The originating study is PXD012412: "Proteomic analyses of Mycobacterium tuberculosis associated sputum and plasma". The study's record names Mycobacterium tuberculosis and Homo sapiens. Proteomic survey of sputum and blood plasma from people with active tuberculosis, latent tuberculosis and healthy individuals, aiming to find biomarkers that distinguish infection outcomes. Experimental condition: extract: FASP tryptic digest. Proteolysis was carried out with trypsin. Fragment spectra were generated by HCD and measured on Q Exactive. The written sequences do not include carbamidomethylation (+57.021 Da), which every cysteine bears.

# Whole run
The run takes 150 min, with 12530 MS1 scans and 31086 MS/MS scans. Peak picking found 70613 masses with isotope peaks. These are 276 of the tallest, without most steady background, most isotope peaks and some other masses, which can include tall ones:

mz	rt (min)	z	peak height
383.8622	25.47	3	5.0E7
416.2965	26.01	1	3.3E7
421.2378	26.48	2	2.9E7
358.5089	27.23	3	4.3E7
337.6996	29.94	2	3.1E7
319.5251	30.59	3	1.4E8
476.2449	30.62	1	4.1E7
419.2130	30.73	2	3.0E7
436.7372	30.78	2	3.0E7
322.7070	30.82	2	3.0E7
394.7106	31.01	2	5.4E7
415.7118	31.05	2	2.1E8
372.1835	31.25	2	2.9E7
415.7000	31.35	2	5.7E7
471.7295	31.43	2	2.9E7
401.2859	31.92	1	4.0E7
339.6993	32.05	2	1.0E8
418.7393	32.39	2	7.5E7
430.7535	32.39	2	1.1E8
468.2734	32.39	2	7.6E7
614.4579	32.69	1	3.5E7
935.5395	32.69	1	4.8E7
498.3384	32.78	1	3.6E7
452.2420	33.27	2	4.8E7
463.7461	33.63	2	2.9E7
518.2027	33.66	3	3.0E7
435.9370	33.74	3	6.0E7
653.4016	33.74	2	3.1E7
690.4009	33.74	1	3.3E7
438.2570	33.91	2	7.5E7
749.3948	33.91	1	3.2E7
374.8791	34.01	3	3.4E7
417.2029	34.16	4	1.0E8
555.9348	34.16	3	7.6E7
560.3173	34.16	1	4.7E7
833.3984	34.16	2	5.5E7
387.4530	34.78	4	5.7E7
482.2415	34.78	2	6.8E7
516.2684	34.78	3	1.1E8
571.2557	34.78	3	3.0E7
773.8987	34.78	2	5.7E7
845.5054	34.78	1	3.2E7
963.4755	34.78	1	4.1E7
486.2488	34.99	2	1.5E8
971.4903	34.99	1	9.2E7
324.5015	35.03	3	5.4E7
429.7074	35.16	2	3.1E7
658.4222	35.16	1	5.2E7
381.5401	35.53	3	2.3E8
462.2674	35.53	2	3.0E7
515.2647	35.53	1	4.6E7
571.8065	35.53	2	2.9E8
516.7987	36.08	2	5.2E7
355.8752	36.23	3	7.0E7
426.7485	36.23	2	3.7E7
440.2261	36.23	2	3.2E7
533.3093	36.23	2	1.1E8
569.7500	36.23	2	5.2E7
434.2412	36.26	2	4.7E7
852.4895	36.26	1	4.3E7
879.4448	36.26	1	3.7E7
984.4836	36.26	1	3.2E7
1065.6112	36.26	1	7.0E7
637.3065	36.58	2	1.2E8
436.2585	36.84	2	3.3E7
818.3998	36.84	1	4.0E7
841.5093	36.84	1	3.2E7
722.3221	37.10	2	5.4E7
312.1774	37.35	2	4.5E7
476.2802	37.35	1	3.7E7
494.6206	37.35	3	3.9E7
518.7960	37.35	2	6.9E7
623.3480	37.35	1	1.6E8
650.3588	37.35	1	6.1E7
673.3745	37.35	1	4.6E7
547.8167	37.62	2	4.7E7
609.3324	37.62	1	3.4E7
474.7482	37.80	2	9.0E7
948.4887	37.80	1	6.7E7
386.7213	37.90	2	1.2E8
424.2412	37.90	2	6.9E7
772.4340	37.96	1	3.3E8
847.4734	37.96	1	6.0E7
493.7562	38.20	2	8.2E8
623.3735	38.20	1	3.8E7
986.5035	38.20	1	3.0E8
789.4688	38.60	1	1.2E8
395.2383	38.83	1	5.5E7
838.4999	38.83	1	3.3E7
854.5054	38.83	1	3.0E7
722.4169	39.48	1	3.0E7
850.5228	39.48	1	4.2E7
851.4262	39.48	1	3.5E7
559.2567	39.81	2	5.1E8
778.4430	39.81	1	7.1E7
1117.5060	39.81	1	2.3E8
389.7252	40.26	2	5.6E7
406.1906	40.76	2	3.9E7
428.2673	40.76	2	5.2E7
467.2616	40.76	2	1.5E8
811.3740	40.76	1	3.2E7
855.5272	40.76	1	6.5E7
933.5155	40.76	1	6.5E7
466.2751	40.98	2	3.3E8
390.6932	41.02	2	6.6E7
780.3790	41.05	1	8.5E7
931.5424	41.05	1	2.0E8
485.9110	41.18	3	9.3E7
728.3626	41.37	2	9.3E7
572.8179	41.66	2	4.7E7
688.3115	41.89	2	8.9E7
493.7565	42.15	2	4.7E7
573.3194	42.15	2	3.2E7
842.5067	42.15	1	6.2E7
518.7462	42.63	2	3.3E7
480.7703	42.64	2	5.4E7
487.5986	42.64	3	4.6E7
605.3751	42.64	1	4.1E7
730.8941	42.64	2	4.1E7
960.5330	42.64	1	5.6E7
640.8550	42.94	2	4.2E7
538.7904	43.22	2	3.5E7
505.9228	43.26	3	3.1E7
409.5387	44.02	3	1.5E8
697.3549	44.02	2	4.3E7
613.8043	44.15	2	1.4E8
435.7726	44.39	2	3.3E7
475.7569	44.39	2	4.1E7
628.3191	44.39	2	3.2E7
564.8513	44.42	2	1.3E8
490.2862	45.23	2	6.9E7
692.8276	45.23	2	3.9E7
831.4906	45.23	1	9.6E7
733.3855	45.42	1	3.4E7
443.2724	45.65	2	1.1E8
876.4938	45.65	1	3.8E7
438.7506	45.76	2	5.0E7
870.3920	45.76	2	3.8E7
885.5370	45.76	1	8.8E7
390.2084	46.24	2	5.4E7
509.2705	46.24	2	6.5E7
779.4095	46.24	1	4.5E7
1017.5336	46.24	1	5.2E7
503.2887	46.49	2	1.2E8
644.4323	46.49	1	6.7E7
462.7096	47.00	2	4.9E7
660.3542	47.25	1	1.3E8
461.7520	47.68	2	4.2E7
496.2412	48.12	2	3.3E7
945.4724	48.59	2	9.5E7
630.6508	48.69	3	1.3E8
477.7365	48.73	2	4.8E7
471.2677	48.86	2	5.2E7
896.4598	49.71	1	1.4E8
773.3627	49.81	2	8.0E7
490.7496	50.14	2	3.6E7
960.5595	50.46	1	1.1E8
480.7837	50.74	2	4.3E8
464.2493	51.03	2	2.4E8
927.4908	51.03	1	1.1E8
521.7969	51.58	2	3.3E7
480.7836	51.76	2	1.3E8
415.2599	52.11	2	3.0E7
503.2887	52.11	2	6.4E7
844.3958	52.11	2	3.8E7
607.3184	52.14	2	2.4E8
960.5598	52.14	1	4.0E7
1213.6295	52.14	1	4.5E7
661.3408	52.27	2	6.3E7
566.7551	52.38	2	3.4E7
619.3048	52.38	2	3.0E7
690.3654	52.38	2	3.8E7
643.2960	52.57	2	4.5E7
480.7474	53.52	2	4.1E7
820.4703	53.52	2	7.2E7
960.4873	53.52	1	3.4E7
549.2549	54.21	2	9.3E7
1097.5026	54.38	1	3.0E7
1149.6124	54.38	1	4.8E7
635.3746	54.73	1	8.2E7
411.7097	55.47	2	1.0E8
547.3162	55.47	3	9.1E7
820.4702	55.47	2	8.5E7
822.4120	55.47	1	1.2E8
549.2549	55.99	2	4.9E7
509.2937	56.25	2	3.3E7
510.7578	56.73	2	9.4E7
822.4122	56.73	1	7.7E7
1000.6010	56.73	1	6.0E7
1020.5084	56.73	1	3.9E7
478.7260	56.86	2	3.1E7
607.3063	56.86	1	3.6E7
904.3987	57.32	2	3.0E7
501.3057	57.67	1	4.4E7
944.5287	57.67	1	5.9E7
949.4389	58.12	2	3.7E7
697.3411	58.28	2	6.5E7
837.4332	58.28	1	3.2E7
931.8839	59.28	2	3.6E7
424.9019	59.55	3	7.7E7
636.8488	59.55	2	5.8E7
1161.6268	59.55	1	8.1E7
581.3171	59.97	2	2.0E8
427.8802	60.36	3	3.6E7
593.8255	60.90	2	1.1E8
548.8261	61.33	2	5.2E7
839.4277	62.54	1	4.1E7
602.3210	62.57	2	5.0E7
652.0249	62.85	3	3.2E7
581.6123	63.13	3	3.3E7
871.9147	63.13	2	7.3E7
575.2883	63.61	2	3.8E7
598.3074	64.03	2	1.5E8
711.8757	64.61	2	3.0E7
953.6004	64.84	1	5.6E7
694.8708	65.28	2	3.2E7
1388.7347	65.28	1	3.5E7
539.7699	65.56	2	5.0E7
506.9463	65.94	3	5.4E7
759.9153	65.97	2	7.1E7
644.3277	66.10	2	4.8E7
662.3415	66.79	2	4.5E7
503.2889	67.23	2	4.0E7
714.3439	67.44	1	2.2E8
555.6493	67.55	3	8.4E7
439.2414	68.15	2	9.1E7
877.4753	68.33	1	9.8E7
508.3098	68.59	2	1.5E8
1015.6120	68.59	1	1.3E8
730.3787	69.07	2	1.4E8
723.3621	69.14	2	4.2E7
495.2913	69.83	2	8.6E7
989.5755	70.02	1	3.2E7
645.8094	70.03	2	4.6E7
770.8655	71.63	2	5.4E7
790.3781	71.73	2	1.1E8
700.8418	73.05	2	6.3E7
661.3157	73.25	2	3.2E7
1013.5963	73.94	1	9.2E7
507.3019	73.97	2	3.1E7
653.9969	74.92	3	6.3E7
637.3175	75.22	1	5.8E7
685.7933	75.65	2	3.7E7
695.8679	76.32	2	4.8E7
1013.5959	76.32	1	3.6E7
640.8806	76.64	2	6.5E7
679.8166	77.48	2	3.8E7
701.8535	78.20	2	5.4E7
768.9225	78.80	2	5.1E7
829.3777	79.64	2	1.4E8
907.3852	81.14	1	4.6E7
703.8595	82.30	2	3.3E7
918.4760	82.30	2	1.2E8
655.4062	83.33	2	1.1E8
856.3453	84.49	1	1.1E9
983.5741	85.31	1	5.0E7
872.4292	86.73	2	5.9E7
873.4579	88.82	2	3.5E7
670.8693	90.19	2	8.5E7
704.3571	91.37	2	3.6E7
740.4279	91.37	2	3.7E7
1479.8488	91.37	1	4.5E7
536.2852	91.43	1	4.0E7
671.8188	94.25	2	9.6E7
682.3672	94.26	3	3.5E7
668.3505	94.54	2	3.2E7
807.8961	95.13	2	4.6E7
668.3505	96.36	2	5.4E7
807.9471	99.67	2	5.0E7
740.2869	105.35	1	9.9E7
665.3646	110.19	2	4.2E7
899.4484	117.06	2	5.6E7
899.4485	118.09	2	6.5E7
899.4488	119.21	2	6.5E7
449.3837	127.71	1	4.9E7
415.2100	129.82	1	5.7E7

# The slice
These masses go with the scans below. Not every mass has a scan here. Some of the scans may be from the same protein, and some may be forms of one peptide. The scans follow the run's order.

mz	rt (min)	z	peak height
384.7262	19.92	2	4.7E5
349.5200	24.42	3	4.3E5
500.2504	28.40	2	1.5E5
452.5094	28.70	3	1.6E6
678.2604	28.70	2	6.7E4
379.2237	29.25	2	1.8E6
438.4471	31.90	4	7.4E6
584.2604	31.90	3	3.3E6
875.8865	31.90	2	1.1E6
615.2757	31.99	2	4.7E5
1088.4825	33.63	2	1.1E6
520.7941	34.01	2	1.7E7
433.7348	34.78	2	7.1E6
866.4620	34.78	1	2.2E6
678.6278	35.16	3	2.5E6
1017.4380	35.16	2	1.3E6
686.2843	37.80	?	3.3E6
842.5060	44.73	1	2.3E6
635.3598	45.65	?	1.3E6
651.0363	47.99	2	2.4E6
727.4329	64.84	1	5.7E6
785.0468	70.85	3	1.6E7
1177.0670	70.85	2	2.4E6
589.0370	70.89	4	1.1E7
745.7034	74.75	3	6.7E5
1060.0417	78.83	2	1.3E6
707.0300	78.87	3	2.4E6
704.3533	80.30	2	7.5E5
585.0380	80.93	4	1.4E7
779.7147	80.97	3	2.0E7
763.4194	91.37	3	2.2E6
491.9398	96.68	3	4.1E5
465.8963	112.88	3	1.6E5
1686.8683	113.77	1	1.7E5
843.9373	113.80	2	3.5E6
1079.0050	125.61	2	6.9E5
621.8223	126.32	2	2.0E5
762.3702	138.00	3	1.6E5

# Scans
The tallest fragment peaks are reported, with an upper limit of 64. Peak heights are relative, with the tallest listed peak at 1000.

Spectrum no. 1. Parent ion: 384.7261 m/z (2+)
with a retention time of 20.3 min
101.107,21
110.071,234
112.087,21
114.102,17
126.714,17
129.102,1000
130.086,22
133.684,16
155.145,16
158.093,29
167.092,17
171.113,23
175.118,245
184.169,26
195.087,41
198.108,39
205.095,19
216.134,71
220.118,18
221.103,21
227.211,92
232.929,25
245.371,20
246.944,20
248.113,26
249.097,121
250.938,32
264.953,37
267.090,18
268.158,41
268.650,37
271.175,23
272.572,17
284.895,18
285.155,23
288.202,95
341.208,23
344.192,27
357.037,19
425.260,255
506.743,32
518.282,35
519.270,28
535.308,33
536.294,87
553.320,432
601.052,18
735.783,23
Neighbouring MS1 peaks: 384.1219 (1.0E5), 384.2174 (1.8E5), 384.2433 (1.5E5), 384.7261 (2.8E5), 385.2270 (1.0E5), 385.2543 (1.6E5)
Putative peptide: KSGAHLR
Est. probability: 98%
From: Cartilage acidic protein 1 (CRTAC1, Q9NQ79)
Peak annotations: 101.107: a1, 110.071: imm H, 112.087: imm R-NH3, 158.093: y1-NH3, 175.118: y1, 216.134: b2, 268.650: y5-NH3(2+), 271.175: y2-NH3, 288.202: y2, 344.192: b4, 425.260: y3, 536.294: y5-NH3, 553.320: y5

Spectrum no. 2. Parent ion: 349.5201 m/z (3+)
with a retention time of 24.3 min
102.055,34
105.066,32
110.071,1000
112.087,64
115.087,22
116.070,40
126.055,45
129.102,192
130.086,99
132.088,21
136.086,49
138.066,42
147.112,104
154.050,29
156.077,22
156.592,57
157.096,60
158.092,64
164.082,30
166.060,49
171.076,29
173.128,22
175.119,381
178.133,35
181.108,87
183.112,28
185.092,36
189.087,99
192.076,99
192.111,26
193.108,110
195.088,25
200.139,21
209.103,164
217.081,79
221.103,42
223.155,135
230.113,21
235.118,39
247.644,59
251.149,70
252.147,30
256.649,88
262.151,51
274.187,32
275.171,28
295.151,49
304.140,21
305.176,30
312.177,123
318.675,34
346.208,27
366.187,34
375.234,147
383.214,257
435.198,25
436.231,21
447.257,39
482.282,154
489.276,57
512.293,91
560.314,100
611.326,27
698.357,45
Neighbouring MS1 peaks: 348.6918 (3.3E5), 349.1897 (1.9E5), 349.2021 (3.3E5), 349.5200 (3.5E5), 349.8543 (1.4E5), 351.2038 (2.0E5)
Putative peptide: SPHKDLGHR
Est. probability: 55%
From: UBX domain-containing protein 7 (UBXN7, O94888), if the peptide is right
Peak annotations: 110.071: imm H, 112.087: imm R-NH3, 156.592: y2(2+), 157.096: a2, 158.092: y1-NH3, 175.119: y1, 185.092: b2, 295.151: y2-NH3, 304.140: b3-H2O, 312.177: y2, 482.282: y4

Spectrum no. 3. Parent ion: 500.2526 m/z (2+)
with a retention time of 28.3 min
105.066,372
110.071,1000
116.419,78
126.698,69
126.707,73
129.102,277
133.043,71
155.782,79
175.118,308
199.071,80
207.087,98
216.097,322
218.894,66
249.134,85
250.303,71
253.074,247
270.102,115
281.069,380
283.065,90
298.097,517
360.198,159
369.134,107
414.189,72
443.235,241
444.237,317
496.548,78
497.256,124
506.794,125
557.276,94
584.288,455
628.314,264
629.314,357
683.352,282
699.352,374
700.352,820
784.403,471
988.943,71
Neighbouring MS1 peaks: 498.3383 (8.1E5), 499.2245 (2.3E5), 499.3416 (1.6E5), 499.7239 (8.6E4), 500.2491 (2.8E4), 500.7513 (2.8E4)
Putative peptide: SQTVSHGGAR
Est. probability: 99%
From: Cornulin (CRNN, Q9UBG3)
Peak annotations: 110.071: imm H, 175.118: y1, 199.071: b2-NH3, 216.097: b2, 249.134: y5(2+), 360.198: y4, 497.256: y5, 584.288: y6, 683.352: y7, 784.403: y8
Likely also present: CHAANPNGR/2 at m/z 498.72, with 298.097: b2, 369.134: b3, 443.235: y4, 557.276: y5, 628.314: y6, 699.352: y7

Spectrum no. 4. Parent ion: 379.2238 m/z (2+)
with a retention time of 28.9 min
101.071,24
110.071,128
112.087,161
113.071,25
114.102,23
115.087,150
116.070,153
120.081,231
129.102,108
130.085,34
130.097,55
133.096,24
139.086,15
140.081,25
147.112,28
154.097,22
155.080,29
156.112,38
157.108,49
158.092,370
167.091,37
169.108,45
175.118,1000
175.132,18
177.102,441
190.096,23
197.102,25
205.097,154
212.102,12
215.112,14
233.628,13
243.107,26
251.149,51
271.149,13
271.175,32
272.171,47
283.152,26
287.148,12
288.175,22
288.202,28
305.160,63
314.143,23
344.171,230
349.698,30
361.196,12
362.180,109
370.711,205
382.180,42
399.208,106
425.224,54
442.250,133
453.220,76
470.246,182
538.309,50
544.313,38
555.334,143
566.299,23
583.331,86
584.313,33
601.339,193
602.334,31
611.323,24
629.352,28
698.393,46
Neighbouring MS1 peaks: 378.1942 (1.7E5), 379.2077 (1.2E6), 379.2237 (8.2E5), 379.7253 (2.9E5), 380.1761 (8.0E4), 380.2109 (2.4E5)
Putative peptide: RGGQALR
Est. probability: 99%
From: Phosphoglycerate mutase 1 (PGAM1, P18669) (or a close relative)
Peak annotations: 101.071: imm Q, 112.087: imm R-NH3, 157.108: y1-H2O, 158.092: y1-NH3, 175.118: y1, 197.102: b2-NH3, 243.107: internal GGQ, 271.149: b3, 271.175: y2-NH3, 288.202: y2, 314.143: internal GGQA, 370.711: precursor-NH3(2+), 382.180: b4-NH3, 399.208: b4, 442.250: a5, 453.220: b5-NH3, 470.246: b5, 544.313: y5, 555.334: a6, 566.299: b6-NH3, 583.331: b6, 584.313: y6-NH3, 601.339: y6

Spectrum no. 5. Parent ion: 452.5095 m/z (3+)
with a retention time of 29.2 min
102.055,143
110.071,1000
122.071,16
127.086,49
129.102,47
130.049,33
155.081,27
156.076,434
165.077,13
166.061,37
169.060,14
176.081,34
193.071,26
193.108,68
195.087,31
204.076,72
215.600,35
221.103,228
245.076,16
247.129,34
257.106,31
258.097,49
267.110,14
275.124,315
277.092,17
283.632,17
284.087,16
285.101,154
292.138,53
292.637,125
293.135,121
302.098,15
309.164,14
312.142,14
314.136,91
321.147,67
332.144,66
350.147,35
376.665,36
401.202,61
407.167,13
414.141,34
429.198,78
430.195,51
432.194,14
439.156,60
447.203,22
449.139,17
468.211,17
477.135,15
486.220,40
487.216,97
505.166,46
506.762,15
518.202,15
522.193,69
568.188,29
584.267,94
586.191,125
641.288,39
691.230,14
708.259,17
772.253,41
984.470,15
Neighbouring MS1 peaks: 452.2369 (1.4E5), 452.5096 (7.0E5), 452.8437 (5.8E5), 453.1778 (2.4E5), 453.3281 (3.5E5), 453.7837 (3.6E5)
Putative peptide: M[Oxidation]HEGDEGPGHHH
Est. probability: 99%
From: Protein S100-A9 (S100A9, P06702)
Peak annotations: 102.055: imm E, 110.071: imm H, 127.086: internal GP-CO, 155.081: internal GP, 156.076: y1, 195.087: internal GH, 215.600: y3(2+), 221.103: b2-CH4SO, 245.076: internal DE, 257.106: a2, 267.110: internal HE, 275.124: y2-H2O, 284.087: internal EGD-H2O, 285.101: b2, 292.138: internal PGH, 292.637: y5(2+), 293.135: y2, 302.098: internal EGD, 321.147: y6(2+), 332.144: internal GHH, 350.147: b3-CH4SO, 376.665: y7-H2O(2+), 407.167: b4-CH4SO, 414.141: b3, 429.198: internal PGHH, 430.195: y3, 439.156: internal HEGD, 487.216: y4, 522.193: b5-CH4SO, 584.267: y5, 586.191: b5, 641.288: y6, 708.259: b7-CH4SO, 772.253: b7

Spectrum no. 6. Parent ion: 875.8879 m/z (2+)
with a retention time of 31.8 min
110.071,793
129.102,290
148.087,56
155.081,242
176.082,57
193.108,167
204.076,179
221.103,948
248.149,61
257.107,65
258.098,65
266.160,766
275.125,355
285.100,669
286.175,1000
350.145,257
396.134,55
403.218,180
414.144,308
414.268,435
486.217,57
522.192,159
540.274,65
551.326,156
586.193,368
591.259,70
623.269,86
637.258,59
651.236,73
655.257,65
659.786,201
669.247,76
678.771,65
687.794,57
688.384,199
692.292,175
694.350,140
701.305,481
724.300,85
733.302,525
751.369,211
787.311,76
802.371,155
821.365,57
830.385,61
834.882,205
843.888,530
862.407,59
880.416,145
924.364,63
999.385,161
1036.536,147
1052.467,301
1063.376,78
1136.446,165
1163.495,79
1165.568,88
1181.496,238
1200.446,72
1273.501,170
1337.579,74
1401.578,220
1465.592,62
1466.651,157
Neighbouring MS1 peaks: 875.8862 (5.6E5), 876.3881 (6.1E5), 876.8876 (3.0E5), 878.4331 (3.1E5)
Against scan 5, this peptide measures about 395.25 Da heavier. The peaks in common include scan 5's b2, b3 and b5. Shifted by that mass: that scan's y1 to 551.326 (y5 here), y2 to 688.384 (y6 here), y6 to 1036.536 (y10 here).
Putative peptide: M[Oxidation]HEGDEGPGHHHKPGL
Est. probability: 99%
From: Protein S100-A9 (S100A9, P06702)
Peak annotations: 110.071: imm H, 155.081: internal GP, 221.103: b2-CH4SO, 257.107: a2, 266.160: internal HK, 275.125: internal HH, 285.100: b2, 286.175: y3, 350.145: b3-CH4SO, 396.134: b3-H2O, 403.218: internal HHK, 414.144: b3, 414.268: y4, 522.192: b5-CH4SO, 540.274: internal HHHK, 551.326: y5, 586.193: b5, 651.236: b6-CH4SO, 669.247: b12(2+), 688.384: y6, 694.350: internal PGHHHK, 724.300: b13-H2O(2+), 733.302: b13(2+), 802.371: y15(2+), 843.888: precursor-CH4SO(2+), 999.385: b10-CH4SO, 1036.536: y10, 1063.376: b10, 1136.446: b11-CH4SO, 1165.568: y11, 1200.446: b11, 1273.501: b12-CH4SO, 1465.592: b13, 1466.651: y14

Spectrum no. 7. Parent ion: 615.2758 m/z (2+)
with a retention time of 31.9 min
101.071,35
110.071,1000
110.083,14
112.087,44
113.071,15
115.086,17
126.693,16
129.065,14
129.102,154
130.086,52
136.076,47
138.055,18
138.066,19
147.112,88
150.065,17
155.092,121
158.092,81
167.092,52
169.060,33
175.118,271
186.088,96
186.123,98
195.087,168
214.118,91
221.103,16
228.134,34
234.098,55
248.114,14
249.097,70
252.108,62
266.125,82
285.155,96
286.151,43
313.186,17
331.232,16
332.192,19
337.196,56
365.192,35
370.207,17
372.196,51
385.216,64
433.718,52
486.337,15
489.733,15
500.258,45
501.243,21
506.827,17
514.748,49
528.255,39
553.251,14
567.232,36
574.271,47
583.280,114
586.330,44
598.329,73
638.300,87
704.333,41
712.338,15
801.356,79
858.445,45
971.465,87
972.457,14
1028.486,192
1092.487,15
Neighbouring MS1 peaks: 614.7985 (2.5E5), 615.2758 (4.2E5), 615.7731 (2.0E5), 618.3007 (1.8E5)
Putative peptide: HGGLYHENM[Oxidation]R
Est. probability: 98%
From: Complement factor H (CFH, P08603)
Peak annotations: 110.071: imm H, 112.087: imm R-NH3, 136.076: imm Y, 158.092: y1-NH3, 167.092: a2, 175.118: y1, 195.087: b2, 228.134: internal GGL, 234.098: b3-H2O, 252.108: b3, 337.196: a4, 365.192: b4, 372.196: y3-CH4SO, 500.258: a5, 501.243: y4-CH4SO, 528.255: b5, 583.280: precursor-CH4SO(2+), 638.300: y5-CH4SO, 801.356: y6-CH4SO, 971.465: y8-CH4SO, 1028.486: y9-CH4SO, 1092.487: y9

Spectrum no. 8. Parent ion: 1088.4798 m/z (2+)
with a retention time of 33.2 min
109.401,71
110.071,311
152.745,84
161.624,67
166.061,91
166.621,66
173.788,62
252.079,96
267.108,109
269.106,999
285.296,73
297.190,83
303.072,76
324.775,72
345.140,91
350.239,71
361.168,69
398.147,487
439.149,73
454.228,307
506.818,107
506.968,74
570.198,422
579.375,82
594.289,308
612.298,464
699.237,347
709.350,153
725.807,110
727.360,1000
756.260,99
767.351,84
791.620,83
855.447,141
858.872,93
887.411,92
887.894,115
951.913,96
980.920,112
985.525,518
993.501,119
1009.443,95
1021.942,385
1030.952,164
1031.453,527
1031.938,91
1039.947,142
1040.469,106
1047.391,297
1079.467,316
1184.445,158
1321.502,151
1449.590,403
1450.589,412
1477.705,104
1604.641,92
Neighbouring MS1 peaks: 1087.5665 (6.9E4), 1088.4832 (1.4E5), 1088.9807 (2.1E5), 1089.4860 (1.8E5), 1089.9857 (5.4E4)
Putative peptide: MHEGDEGPGHHHKPGLGEGTP
Est. probability: 99%
From: Protein S100-A9 (S100A9, P06702)
Peak annotations: 110.071: imm H, 267.108: internal HE, 269.106: b2, 345.140: internal GEGT, 398.147: b3, 454.228: internal PGLGE, 570.198: b5, 612.298: y7-H2O, 699.237: b6, 709.350: y8-H2O, 727.360: y8, 756.260: b7, 855.447: y9, 858.872: b16(2+), 951.913: b18(2+), 1021.942: b20-H2O(2+), 1030.952: b20(2+), 1047.391: b10, 1079.467: precursor-H2O(2+), 1184.445: b11, 1321.502: b12, 1449.590: b13, 1450.589: b13 M+1, 1477.705: y15

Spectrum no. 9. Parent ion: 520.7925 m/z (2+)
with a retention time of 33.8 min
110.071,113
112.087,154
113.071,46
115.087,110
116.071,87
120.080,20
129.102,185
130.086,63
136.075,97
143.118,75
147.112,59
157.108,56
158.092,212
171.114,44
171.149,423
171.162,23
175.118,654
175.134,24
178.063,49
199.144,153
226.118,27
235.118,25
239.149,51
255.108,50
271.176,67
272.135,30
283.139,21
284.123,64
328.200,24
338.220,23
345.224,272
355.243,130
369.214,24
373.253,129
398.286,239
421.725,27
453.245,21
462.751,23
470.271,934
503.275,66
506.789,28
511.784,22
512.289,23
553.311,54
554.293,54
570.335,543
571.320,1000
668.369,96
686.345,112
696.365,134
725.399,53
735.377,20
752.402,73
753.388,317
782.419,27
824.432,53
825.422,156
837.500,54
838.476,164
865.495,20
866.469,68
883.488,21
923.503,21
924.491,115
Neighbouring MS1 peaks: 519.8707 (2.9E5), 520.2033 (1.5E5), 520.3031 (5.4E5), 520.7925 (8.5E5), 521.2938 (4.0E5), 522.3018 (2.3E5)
Putative peptide: LRAEPEGLR
Est. probability: 65%
Next best: LRAEEPGLR (prob. 10%)
The order of two neighbouring residues is in doubt.
Peak annotations, taking the likeliest candidate: 112.087: imm R-NH3, 143.118: internal GL-CO, 157.108: y1-H2O, 158.092: y1-NH3, 171.114: internal GL, 175.118: y1, 271.176: y2-NH3, 284.123: internal PEG, 328.200: y3-NH3, 345.224: y3, 453.245: b4-NH3, 470.271: b4, 511.784: precursor-H2O(2+), 512.289: precursor-H2O(2+) M+1, 553.311: y5-H2O, 554.293: y5-NH3, 571.320: y5, 668.369: a6, 696.365: b6, 735.377: b7-H2O, 753.388: b7, 838.476: a8, 866.469: b8

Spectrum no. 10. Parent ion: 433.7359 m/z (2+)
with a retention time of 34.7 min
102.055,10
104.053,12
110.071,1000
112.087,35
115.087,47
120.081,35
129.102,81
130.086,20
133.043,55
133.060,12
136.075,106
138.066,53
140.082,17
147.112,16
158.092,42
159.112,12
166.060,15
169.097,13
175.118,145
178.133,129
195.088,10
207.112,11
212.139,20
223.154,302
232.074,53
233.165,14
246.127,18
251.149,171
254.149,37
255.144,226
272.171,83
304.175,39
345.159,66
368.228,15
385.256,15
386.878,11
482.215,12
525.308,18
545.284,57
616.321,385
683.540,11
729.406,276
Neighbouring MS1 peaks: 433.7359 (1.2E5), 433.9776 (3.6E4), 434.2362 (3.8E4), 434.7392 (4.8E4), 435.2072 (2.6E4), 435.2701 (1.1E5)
Putative peptide: HLACLPR
Est. probability: 99%
From: Metalloproteinase inhibitor 1 (TIMP1, P01033)
Peak annotations: 110.071: imm H, 112.087: imm R-NH3, 133.043: imm C(cam), 158.092: y1-NH3, 175.118: y1, 223.154: a2, 232.074: internal AC, 251.149: b2, 255.144: y2-NH3, 272.171: y2, 304.175: b3-H2O, 345.159: internal LAC, 368.228: y3-NH3, 385.256: y3, 482.215: b4, 545.284: y4, 616.321: y5, 729.406: y6

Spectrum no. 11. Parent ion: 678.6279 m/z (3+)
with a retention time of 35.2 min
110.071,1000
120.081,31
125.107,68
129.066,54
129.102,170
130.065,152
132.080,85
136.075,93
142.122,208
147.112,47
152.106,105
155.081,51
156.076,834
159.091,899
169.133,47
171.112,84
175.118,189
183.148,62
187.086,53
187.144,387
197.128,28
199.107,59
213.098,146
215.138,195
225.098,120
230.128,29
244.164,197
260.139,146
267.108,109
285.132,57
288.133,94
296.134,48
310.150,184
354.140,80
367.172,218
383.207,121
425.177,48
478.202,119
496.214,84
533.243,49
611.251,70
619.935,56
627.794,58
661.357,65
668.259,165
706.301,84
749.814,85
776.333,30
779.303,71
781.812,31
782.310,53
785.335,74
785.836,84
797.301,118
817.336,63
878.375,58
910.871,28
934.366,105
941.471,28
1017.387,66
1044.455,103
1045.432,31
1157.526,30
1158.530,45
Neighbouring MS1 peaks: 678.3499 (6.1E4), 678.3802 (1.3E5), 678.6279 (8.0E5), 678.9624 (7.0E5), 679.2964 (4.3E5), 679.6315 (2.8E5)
Putative peptide: LTWASHEKM[Oxidation]HEGDEGPGH
Est. probability: 99%
From: Protein S100-A9 (S100A9, P06702)
Peak annotations: 110.071: imm H, 155.081: internal GP, 156.076: y1, 159.091: imm W, 187.144: a2, 197.128: b2-H2O, 213.098: y2, 215.138: b2, 225.098: internal SH, 260.139: internal TW-CO, 267.108: internal HE, 288.133: internal TW, 296.134: internal ASH, 310.150: y3, 354.140: internal SHE, 367.172: y4, 383.207: b3-H2O, 425.177: internal ASHE, 478.202: y5-H2O, 496.214: y5, 668.259: y7, 749.814: y14-CH4SO(2+), 779.303: y8-H2O, 781.812: y14(2+), 782.310: y14(2+) M+1, 785.335: y15-CH4SO(2+), 785.836: y15-CH4SO(2+) M+1, 797.301: y8, 817.336: y15(2+), 934.366: y9

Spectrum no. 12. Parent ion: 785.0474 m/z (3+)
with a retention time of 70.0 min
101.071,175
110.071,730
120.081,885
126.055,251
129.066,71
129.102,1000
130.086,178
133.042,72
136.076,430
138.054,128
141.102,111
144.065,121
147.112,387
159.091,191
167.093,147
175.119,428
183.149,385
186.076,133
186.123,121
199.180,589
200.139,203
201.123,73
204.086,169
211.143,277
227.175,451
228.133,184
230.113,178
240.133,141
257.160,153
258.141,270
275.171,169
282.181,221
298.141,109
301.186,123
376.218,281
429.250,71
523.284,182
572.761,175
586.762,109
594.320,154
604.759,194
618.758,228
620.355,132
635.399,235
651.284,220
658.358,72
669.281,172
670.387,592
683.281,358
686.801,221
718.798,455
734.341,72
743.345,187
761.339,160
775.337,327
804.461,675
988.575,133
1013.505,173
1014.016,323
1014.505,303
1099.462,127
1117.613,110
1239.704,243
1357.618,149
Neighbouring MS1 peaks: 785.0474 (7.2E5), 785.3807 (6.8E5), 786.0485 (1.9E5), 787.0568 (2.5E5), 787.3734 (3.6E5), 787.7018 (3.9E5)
Putative peptide: KGDTFSCM[Oxidation]VGHEALPLAFTQK
Est. probability: 99%
From: Immunoglobulin heavy constant alpha 1 (IGHA1, P01876)
Peak annotations: 101.071: imm Q, 110.071: imm H, 120.081: imm F, 129.102: y1-H2O, 130.086: y1-NH3, 133.042: imm C(cam), 147.112: y1, 186.123: b2, 257.160: y2-H2O, 258.141: y2-NH3, 275.171: y2, 282.181: internal ALP, 376.218: y3, 429.250: internal PLAF, 523.284: y4, 594.320: y5, 618.758: b11(2+), 658.358: internal PLAFTQ, 683.281: b12(2+), 718.798: b13(2+), 775.337: b14(2+), 804.461: y7, 988.575: y9, 1099.462: b10, 1117.613: y10

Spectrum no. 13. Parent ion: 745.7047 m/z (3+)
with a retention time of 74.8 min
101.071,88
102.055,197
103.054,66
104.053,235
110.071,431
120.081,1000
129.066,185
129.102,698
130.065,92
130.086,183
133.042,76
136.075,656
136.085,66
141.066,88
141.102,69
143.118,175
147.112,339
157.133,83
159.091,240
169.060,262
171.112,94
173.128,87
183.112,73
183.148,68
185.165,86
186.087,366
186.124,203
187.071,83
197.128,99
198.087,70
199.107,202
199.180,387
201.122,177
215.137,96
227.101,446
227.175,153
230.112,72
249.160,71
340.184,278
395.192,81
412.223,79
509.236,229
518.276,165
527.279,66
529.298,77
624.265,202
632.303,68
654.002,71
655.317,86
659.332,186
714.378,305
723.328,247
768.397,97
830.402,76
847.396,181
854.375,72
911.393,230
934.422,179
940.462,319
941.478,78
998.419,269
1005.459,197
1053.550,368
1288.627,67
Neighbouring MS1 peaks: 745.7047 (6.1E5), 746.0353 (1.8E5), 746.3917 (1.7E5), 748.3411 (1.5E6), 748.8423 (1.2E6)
Putative peptide: GQTEGKIPELLASGMVDNM[Oxidation]TK
Est. probability: 99%
From: Leukocyte elastase inhibitor (SERPINB1, P30740)
Peak annotations: 101.071: imm Q, 102.055: imm E, 104.053: imm M, 129.102: y1-H2O, 130.086: y1-NH3, 147.112: y1, 169.060: b2-NH3, 186.087: b2, 340.184: internal IPE, 395.192: y3, 509.236: y4, 518.276: b10-H2O(2+), 527.279: b10(2+), 624.265: y5, 659.332: y6-CH4SO, 714.378: b7, 723.328: y6, 847.396: y8-CH4SO, 854.375: y7, 911.393: y8, 934.422: y9-CH4SO, 940.462: b9, 998.419: y9, 1005.459: y10-CH4SO, 1053.550: b10

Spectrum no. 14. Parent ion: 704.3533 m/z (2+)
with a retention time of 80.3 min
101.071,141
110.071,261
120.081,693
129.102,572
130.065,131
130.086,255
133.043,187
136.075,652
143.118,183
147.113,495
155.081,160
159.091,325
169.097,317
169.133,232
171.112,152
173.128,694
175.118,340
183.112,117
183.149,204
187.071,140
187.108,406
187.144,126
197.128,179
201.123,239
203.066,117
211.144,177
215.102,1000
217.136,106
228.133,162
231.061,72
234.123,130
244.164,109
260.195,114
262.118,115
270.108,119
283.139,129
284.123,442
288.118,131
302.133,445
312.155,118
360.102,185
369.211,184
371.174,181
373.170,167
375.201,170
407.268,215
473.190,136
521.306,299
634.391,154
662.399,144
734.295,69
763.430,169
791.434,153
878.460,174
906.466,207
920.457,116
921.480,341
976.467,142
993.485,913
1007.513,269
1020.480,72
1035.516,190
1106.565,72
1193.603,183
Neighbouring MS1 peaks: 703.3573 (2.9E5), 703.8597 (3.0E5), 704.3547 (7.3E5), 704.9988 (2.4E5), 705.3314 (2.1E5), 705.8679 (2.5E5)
Putative peptide: VDSLN[Deamidated]DEINFLK
Est. probability: 99%
From: Keratin, type II cytoskeletal 4 (KRT4, P19013) (or a close relative), a common contaminant
Peak annotations: 120.081: imm F, 129.102: y1-H2O, 130.086: y1-NH3, 147.113: y1, 187.108: a2, 215.102: b2, 260.195: y2, 284.123: b3-H2O, 302.133: b3, 360.102: internal N[Deamidated]DE, 375.201: internal INF, 407.268: y3, 473.190: internal LN[Deamidated]DE, 521.306: y4, 634.391: y5, 763.430: y6, 878.460: y7, 976.467: y8-NH3, 993.485: y8, 1106.565: y9, 1193.603: y10

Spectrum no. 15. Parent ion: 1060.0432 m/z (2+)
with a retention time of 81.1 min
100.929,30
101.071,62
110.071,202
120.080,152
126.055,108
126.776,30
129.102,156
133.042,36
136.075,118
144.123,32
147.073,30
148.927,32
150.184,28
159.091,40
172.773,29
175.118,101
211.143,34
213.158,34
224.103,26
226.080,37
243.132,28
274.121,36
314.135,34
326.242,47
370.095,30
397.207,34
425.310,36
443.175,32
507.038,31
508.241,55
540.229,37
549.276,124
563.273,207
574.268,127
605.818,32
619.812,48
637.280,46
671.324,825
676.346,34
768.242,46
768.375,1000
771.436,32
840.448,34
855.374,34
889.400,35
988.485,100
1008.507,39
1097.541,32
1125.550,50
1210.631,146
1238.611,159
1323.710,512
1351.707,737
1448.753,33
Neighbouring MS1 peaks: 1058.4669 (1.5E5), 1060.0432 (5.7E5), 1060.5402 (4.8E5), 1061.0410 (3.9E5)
Putative peptide: SGNTFRPEVHLLPPPSEEL
Est. probability: 90%
From: Immunoglobulin heavy constant alpha 1 (IGHA1, P01876) (or a close relative)
Peak annotations: 110.071: imm H, 120.080: imm F, 211.143: internal LP, 243.132: y2-H2O, 314.135: internal PSE, 443.175: internal PSEE, 508.241: internal PPPSE, 540.229: internal PPSEE, 563.273: b10(2+), 574.268: y5, 619.812: b11(2+), 637.280: internal PPPSEE, 671.324: y6, 676.346: b12(2+), 768.375: y7, 889.400: b8, 988.485: b9, 1097.541: a10, 1125.550: b10, 1210.631: a11, 1238.611: b11, 1323.710: a12, 1351.707: b12, 1448.753: b13

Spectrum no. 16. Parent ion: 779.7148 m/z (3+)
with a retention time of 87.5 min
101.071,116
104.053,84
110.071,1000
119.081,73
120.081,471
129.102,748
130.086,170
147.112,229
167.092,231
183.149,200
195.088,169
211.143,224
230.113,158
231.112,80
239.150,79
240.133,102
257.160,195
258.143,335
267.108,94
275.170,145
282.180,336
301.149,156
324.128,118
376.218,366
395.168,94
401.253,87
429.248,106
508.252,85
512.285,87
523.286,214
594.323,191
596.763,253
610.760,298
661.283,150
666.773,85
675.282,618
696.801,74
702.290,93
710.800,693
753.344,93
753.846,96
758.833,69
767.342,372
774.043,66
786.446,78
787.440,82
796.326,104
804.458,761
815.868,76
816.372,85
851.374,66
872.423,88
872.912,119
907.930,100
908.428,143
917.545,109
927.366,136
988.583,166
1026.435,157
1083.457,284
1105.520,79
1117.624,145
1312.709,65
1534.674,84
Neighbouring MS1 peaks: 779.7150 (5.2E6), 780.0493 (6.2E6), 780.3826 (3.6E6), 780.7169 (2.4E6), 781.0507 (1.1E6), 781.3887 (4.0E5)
Against scan 12, this peptide measures about 16.00 Da lighter. Shared peaks include that scan's y1, y2, y3, y4, y5, y7, y9 and y10. Moved by the same mass, divided by the ion's charge: that scan's b10 to 1083.457, b11(2+) to 610.760, b12(2+) to 675.282, b13(2+) to 710.800, b14(2+) to 767.342.
Putative peptide: KGDTFSCMVGHEALPLAFTQK
Est. probability: 99%
From: Immunoglobulin heavy constant alpha 1 (IGHA1, P01876)
Peak annotations: 101.071: imm Q, 104.053: imm M, 110.071: imm H, 120.081: imm F, 129.102: y1-H2O, 130.086: y1-NH3, 147.112: y1, 167.092: internal GH-CO, 183.149: internal LP-CO, 195.088: internal GH, 211.143: internal LP, 230.113: internal TQ, 257.160: y2-H2O, 258.143: y2-NH3, 267.108: internal HE, 275.170: y2, 282.180: internal ALP, 301.149: b3, 324.128: internal GHE, 376.218: y3, 395.168: internal GHEA, 429.248: internal PLAF, 523.286: y4, 594.323: y5, 610.760: b11(2+), 666.773: b12-NH3(2+), 675.282: b12(2+), 702.290: b13-NH3(2+), 710.800: b13(2+), 758.833: b14-NH3(2+), 767.342: b14(2+), 774.043: precursor-NH3(3+), 786.446: y7-H2O, 787.440: y7-NH3, 796.326: b7, 804.458: y7, 815.868: b15(2+), 816.372: b15(2+) M+1, 907.930: b17(2+), 908.428: b17(2+) M+1, 917.545: y8, 927.366: b8, 988.583: y9, 1026.435: b9, 1083.457: b10, 1117.624: y10

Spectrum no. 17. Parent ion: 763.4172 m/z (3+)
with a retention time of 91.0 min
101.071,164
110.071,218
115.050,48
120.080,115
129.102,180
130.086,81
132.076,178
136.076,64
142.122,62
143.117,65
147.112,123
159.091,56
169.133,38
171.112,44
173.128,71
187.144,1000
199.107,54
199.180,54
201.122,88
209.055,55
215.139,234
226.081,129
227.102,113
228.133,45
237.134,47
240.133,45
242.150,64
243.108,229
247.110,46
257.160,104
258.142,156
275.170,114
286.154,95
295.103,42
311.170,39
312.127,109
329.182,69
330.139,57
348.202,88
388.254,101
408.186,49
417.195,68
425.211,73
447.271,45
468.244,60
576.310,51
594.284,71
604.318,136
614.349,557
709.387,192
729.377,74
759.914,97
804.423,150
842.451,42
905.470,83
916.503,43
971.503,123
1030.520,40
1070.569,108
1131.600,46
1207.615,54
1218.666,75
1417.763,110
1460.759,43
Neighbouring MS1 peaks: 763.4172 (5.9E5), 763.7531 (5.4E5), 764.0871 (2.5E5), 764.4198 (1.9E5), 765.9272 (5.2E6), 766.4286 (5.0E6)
Putative peptide: TINQSLLTPLHVEIDPEIQK
Est. probability: 99%
From: Keratin, type II cytoskeletal 4 (KRT4, P19013) (or a close relative), a common contaminant
Peak annotations: 101.071: imm Q, 110.071: imm H, 129.102: y1-H2O, 130.086: y1-NH3, 147.112: y1, 171.112: internal TP-CO, 173.128: internal SL-CO, 187.144: a2, 199.107: internal TP, 201.122: internal SL, 215.139: b2, 227.102: internal PE, 228.133: internal IN, 237.134: internal HV, 242.150: internal IQ, 243.108: internal NQ, 257.160: y2-H2O, 258.142: y2-NH3, 275.170: y2, 311.170: b3-H2O, 312.127: internal NQS-H2O, 329.182: b3, 330.139: internal NQS, 348.202: internal PLH, 388.254: y3, 447.271: internal PLHV, 468.244: internal PEIQ, 576.310: internal PLHVE, 604.318: y10(2+), 614.349: y5, 709.387: y12(2+), 729.377: y6, 759.914: y13(2+), 842.451: y7, 916.503: y16(2+), 971.503: y8, 1070.569: y9, 1417.763: y12

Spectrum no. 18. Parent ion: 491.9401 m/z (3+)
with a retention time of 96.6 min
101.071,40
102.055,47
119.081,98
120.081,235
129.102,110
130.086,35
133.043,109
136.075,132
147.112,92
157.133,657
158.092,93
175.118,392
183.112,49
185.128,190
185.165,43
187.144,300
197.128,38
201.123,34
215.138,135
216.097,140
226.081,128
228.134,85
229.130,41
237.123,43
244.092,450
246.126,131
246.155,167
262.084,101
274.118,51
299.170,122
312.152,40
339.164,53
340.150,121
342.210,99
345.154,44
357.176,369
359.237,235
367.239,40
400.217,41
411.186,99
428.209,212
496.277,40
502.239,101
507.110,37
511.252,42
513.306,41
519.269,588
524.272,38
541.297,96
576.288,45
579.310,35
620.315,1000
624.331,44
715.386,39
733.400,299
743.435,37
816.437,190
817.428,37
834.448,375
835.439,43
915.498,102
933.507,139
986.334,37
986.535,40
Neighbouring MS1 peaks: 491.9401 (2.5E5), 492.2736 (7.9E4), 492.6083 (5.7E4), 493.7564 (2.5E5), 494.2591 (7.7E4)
Putative peptide: LALADGVTMQVTVR
Est. probability: 90%
From: Coatomer subunit gamma-2 (COPG2, Q9UBF2)
Peak annotations: 101.071: imm Q, 157.133: a2, 158.092: y1-NH3, 175.118: y1, 185.128: b2, 244.092: internal ADG, 357.176: internal LADG, 513.306: a6, 541.297: b6, 715.386: y6-H2O, 733.400: y6, 816.437: y7-H2O, 817.428: y7-NH3, 834.448: y7, 915.498: y8-H2O

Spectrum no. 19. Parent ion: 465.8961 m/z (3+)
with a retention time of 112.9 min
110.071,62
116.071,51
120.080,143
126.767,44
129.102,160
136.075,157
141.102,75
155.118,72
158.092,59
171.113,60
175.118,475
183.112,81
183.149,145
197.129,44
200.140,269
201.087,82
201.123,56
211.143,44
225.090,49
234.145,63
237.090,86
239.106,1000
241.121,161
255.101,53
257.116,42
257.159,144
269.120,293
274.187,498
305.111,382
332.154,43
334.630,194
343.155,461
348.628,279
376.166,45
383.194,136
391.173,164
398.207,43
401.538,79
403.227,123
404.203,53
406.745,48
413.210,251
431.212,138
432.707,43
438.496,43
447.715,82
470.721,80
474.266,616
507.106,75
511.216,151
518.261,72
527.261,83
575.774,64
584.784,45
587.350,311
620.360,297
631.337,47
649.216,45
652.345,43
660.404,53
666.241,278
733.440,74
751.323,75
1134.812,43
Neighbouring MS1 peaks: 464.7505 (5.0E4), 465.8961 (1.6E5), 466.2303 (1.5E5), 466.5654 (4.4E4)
Putative peptide: NLDLDSIIAEVR + a calcium ion in place of two protons (+37.947 Da) (site open)
Est. probability: 90%
From: Keratin, type II cytoskeletal 4 (KRT4, P19013) (or a close relative), a common contaminant
Peak annotations: 158.092: y1-NH3, 175.118: y1, 200.140: a2, 257.159: y2-NH3, 274.187: y2, 343.155: b3, 403.227: y3, 470.721: y8(2+), 474.266: y4, 518.261: y9-H2O(2+), 527.261: y9(2+), 575.774: y10-H2O(2+), 584.784: y10(2+), 587.350: y5

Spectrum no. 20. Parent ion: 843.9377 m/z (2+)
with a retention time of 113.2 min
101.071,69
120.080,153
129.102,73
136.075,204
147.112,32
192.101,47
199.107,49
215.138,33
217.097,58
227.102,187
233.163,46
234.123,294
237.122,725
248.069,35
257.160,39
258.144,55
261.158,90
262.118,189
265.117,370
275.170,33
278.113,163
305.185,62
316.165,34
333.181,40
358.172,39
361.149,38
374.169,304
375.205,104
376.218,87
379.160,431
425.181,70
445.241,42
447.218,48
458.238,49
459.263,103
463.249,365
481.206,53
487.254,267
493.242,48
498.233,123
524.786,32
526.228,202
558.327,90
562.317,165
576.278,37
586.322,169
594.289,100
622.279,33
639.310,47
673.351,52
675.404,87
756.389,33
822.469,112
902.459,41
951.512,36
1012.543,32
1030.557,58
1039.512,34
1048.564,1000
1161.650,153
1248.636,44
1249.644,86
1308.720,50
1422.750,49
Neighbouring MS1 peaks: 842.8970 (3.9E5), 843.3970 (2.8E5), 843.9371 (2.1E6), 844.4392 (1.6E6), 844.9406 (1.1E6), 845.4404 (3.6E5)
Putative peptide: TYNFLPEFLVSTQK
Est. probability: 99%
From: Leukocyte elastase inhibitor (SERPINB1, P30740)
Peak annotations: 101.071: imm Q, 120.080: imm F, 129.102: y1-H2O, 136.075: imm Y, 147.112: y1, 199.107: internal PE-CO, 227.102: internal PE, 233.163: internal FL-CO, 234.123: internal NF-CO, 237.122: a2, 257.160: y2-H2O, 258.144: y2-NH3, 261.158: internal FL, 262.118: internal NF, 265.117: b2, 275.170: y2, 278.113: internal YN, 361.149: b3-H2O, 374.169: internal PEF, 376.218: y3, 379.160: b3, 425.181: internal YNF, 445.241: y4-H2O, 463.249: y4, 487.254: internal FLPE, 498.233: a4, 524.786: y9(2+), 526.228: b4, 562.317: y5, 586.322: internal PEFLV, 622.279: b5-NH3, 639.310: b5, 673.351: internal PEFLVS, 675.404: y6, 822.469: y7, 951.512: y8, 1030.557: y9-H2O, 1048.564: y9, 1161.650: y10, 1308.720: y11, 1422.750: y12

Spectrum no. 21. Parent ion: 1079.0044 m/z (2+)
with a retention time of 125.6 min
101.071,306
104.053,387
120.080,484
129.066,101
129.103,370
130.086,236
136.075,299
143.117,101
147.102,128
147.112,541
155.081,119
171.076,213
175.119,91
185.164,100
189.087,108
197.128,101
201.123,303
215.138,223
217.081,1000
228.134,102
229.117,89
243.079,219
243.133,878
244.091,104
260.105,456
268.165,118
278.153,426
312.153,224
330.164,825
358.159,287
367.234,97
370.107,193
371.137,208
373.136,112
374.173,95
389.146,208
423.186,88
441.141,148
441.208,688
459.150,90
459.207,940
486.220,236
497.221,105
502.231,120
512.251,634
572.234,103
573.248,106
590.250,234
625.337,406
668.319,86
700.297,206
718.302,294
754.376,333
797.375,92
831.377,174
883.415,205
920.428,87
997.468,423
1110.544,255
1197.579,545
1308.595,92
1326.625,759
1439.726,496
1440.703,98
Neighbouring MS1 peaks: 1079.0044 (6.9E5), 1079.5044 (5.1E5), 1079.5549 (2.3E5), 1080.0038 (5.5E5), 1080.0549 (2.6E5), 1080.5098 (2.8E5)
Putative peptide: TDLEMQIESLNEELAYMK
Est. probability: 99%
From: Keratin, type I cytoskeletal 13 (KRT13, P13646) (or a close relative), a common contaminant
Peak annotations: 101.071: imm Q, 104.053: imm M, 129.103: y1-H2O, 130.086: y1-NH3, 136.075: imm Y, 147.112: y1, 189.087: a2, 201.123: internal SL, 215.138: internal LE-CO, 217.081: b2, 228.134: internal LN, 229.117: internal DL, 243.133: internal LE, 244.091: internal NE, 260.105: internal MQ, 278.153: y2, 312.153: b3-H2O, 330.164: b3, 358.159: internal DLE, 371.137: internal EMQ-H2O, 373.136: internal NEE, 374.173: internal LEM, 389.146: internal EMQ, 441.208: y3, 459.207: b4, 486.220: internal LNEE, 502.231: internal LEMQ, 512.251: y4, 572.234: b5-H2O, 590.250: b5, 625.337: y5, 700.297: b6-H2O, 718.302: b6, 754.376: y6, 831.377: b7, 883.415: y7, 997.468: y8, 1110.544: y9, 1197.579: y10, 1308.595: y11-H2O, 1326.625: y11, 1439.726: y12

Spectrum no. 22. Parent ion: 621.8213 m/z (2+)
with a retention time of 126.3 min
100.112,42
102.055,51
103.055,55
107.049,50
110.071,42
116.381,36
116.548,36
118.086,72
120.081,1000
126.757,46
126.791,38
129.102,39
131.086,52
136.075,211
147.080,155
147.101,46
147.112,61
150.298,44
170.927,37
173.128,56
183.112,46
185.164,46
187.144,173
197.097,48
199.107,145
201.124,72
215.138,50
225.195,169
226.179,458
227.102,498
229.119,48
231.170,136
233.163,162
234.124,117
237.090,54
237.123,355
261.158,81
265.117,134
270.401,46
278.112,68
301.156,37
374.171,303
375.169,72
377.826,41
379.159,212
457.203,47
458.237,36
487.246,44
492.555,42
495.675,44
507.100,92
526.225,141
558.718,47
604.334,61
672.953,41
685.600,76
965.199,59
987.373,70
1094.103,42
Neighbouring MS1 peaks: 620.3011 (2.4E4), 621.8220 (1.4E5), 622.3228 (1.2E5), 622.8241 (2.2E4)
Compared with scan 20, this peptide measures about 444.23 Da lighter. Recurring here: that scan's b2, b3 and b4. Moved by the same mass: scan 20's y5 to 118.086 (y1 here), y6 to 231.170 (y2 here), y9 to 604.334 (y5 here).
Putative peptide: TYNFLPEFLV
Est. probability: 80%
From: Leukocyte elastase inhibitor (SERPINB1, P30740), if the peptide is right
Peak annotations: 102.055: imm E, 118.086: y1, 120.081: imm F, 136.075: imm Y, 231.170: y2, 237.123: a2, 265.117: b2, 374.171: internal PEF, 379.159: b3, 526.225: b4, 604.334: y5

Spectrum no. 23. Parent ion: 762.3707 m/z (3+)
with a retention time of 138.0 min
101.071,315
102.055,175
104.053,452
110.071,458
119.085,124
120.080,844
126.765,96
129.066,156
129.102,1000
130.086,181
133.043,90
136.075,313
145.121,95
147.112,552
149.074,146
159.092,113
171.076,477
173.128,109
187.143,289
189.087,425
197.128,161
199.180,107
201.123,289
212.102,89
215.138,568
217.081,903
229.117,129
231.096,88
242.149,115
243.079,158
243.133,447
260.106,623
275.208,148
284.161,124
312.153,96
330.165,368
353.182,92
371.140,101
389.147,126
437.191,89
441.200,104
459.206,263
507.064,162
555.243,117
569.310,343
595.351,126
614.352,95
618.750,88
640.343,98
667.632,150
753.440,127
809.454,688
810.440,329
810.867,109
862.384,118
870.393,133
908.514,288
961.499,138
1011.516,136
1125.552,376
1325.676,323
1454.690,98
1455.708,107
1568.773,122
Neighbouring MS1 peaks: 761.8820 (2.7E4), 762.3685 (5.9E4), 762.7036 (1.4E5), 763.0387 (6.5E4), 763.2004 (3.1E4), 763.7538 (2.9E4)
Relative to scan 21, this peptide measures about 128.10 Da heavier. Recurring here: that scan's b2, b3, b4 and y1. Moved by the same mass: scan 21's y3 to 569.310 (y4 here), y4 to 640.343 (y5 here), y5 to 753.440 (y6 here), y7 to 1011.516 (y8 here), y8 to 1125.552 (y9 here).
Putative peptide: TDLEMQIESLNEELAYMKK
Est. probability: 99%
From: Keratin, type I cytoskeletal 13 (KRT13, P13646) (or a close relative), a common contaminant
Peak annotations: 101.071: imm Q, 102.055: imm E, 104.053: imm M, 129.102: y1-H2O, 130.086: y1-NH3, 136.075: imm Y, 147.112: y1, 189.087: a2, 217.081: b2, 275.208: y2, 312.153: b3-H2O, 330.165: b3, 371.140: internal EMQ-H2O, 389.147: internal EMQ, 441.200: b4-H2O, 459.206: b4, 569.310: y4, 640.343: y5, 753.440: y6, 1011.516: y8, 1125.552: y9, 1325.676: y11

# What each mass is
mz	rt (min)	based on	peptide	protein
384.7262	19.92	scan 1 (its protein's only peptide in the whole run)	KSGAHLR	CRTAC1 (rests on one peptide)
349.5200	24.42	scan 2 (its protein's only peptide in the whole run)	SPHKDLGHR (uncertain)	UBXN7, if the peptide is right (rests on one peptide)
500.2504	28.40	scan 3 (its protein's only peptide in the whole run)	SQTVSHGGAR	CRNN (rests on one peptide)
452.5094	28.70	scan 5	M[Oxidation]HEGDEGPGHHH	S100A9
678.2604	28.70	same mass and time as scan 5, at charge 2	M[Oxidation]HEGDEGPGHHH	S100A9
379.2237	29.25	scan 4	RGGQALR	PGAM1 (or a close relative)
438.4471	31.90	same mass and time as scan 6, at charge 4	M[Oxidation]HEGDEGPGHHHKPGL	S100A9
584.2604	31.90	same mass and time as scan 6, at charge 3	M[Oxidation]HEGDEGPGHHHKPGL	S100A9
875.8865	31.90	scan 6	M[Oxidation]HEGDEGPGHHHKPGL	S100A9
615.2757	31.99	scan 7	HGGLYHENM[Oxidation]R	CFH
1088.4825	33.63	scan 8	MHEGDEGPGHHHKPGLGEGTP	S100A9
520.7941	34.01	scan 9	LRAEPEGLR (uncertain)	-
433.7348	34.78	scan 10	HLACLPR	TIMP1
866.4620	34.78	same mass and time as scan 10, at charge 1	HLACLPR	TIMP1
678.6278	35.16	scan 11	LTWASHEKM[Oxidation]HEGDEGPGH	S100A9
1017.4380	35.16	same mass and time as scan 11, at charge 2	LTWASHEKM[Oxidation]HEGDEGPGH	S100A9
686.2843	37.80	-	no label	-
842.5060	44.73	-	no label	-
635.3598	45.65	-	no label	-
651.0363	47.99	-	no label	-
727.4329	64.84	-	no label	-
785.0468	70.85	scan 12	KGDTFSCM[Oxidation]VGHEALPLAFTQK	IGHA1
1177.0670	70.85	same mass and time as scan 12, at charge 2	KGDTFSCM[Oxidation]VGHEALPLAFTQK	IGHA1
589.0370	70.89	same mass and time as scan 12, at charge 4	KGDTFSCM[Oxidation]VGHEALPLAFTQK	IGHA1
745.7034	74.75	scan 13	GQTEGKIPELLASGMVDNM[Oxidation]TK	SERPINB1
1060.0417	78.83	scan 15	SGNTFRPEVHLLPPPSEEL	IGHA1 (or a close relative)
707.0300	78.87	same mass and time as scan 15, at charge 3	SGNTFRPEVHLLPPPSEEL	IGHA1 (or a close relative)
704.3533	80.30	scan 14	VDSLN[Deamidated]DEINFLK	KRT4 (or a close relative), a contaminant
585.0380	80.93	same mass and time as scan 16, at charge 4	KGDTFSCMVGHEALPLAFTQK	IGHA1
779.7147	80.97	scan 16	KGDTFSCMVGHEALPLAFTQK	IGHA1
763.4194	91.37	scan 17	TINQSLLTPLHVEIDPEIQK	KRT4 (or a close relative), a contaminant
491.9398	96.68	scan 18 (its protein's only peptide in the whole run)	LALADGVTMQVTVR	COPG2 (rests on one peptide)
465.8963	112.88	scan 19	NLDLDSIIAEVR, carrying a calcium ion in place of two protons (+37.947 Da) at an undetermined site	KRT4 (or a close relative), a contaminant
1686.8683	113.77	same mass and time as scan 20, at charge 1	TYNFLPEFLVSTQK	SERPINB1
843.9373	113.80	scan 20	TYNFLPEFLVSTQK	SERPINB1
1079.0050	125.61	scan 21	TDLEMQIESLNEELAYMK	KRT13 (or a close relative), a contaminant
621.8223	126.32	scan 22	TYNFLPEFLV (uncertain)	SERPINB1, if the peptide is right
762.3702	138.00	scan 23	TDLEMQIESLNEELAYMKK	KRT13 (or a close relative), a contaminant

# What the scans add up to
- Scans 5, 6, 8 and 11: 4 peptides of Protein S100-A9 (S100A9, P06702). These scans cover residues 86-114 of its 114 residues.
- Scans 12, 15 and 16: 2 peptides of Immunoglobulin heavy constant alpha 1 (IGHA1, P01876). These scans cover residues 222-240 and 307-327 of its 398 residues. 1 of the peptides could also come from a close relative.
- Scans 13 and 20: 2 peptides of Leukocyte elastase inhibitor (SERPINB1, P30740). These scans cover residues 97-110 and 138-158 of its 379 residues. Scan 22 may belong here too.
- Scans 14, 17 and 19: 3 peptides of Keratin, type II cytoskeletal 4 (KRT4, P19013), a common contaminant. These scans cover residues 113-132, 262-273 and 301-312 of its 520 residues. 1 of the peptides could also come from a close relative.
- Scans 21 and 23: 2 peptides of Keratin, type I cytoskeletal 13 (KRT13, P13646), a common contaminant. These scans cover residues 223-241 of its 458 residues. Each could also come from a close relative.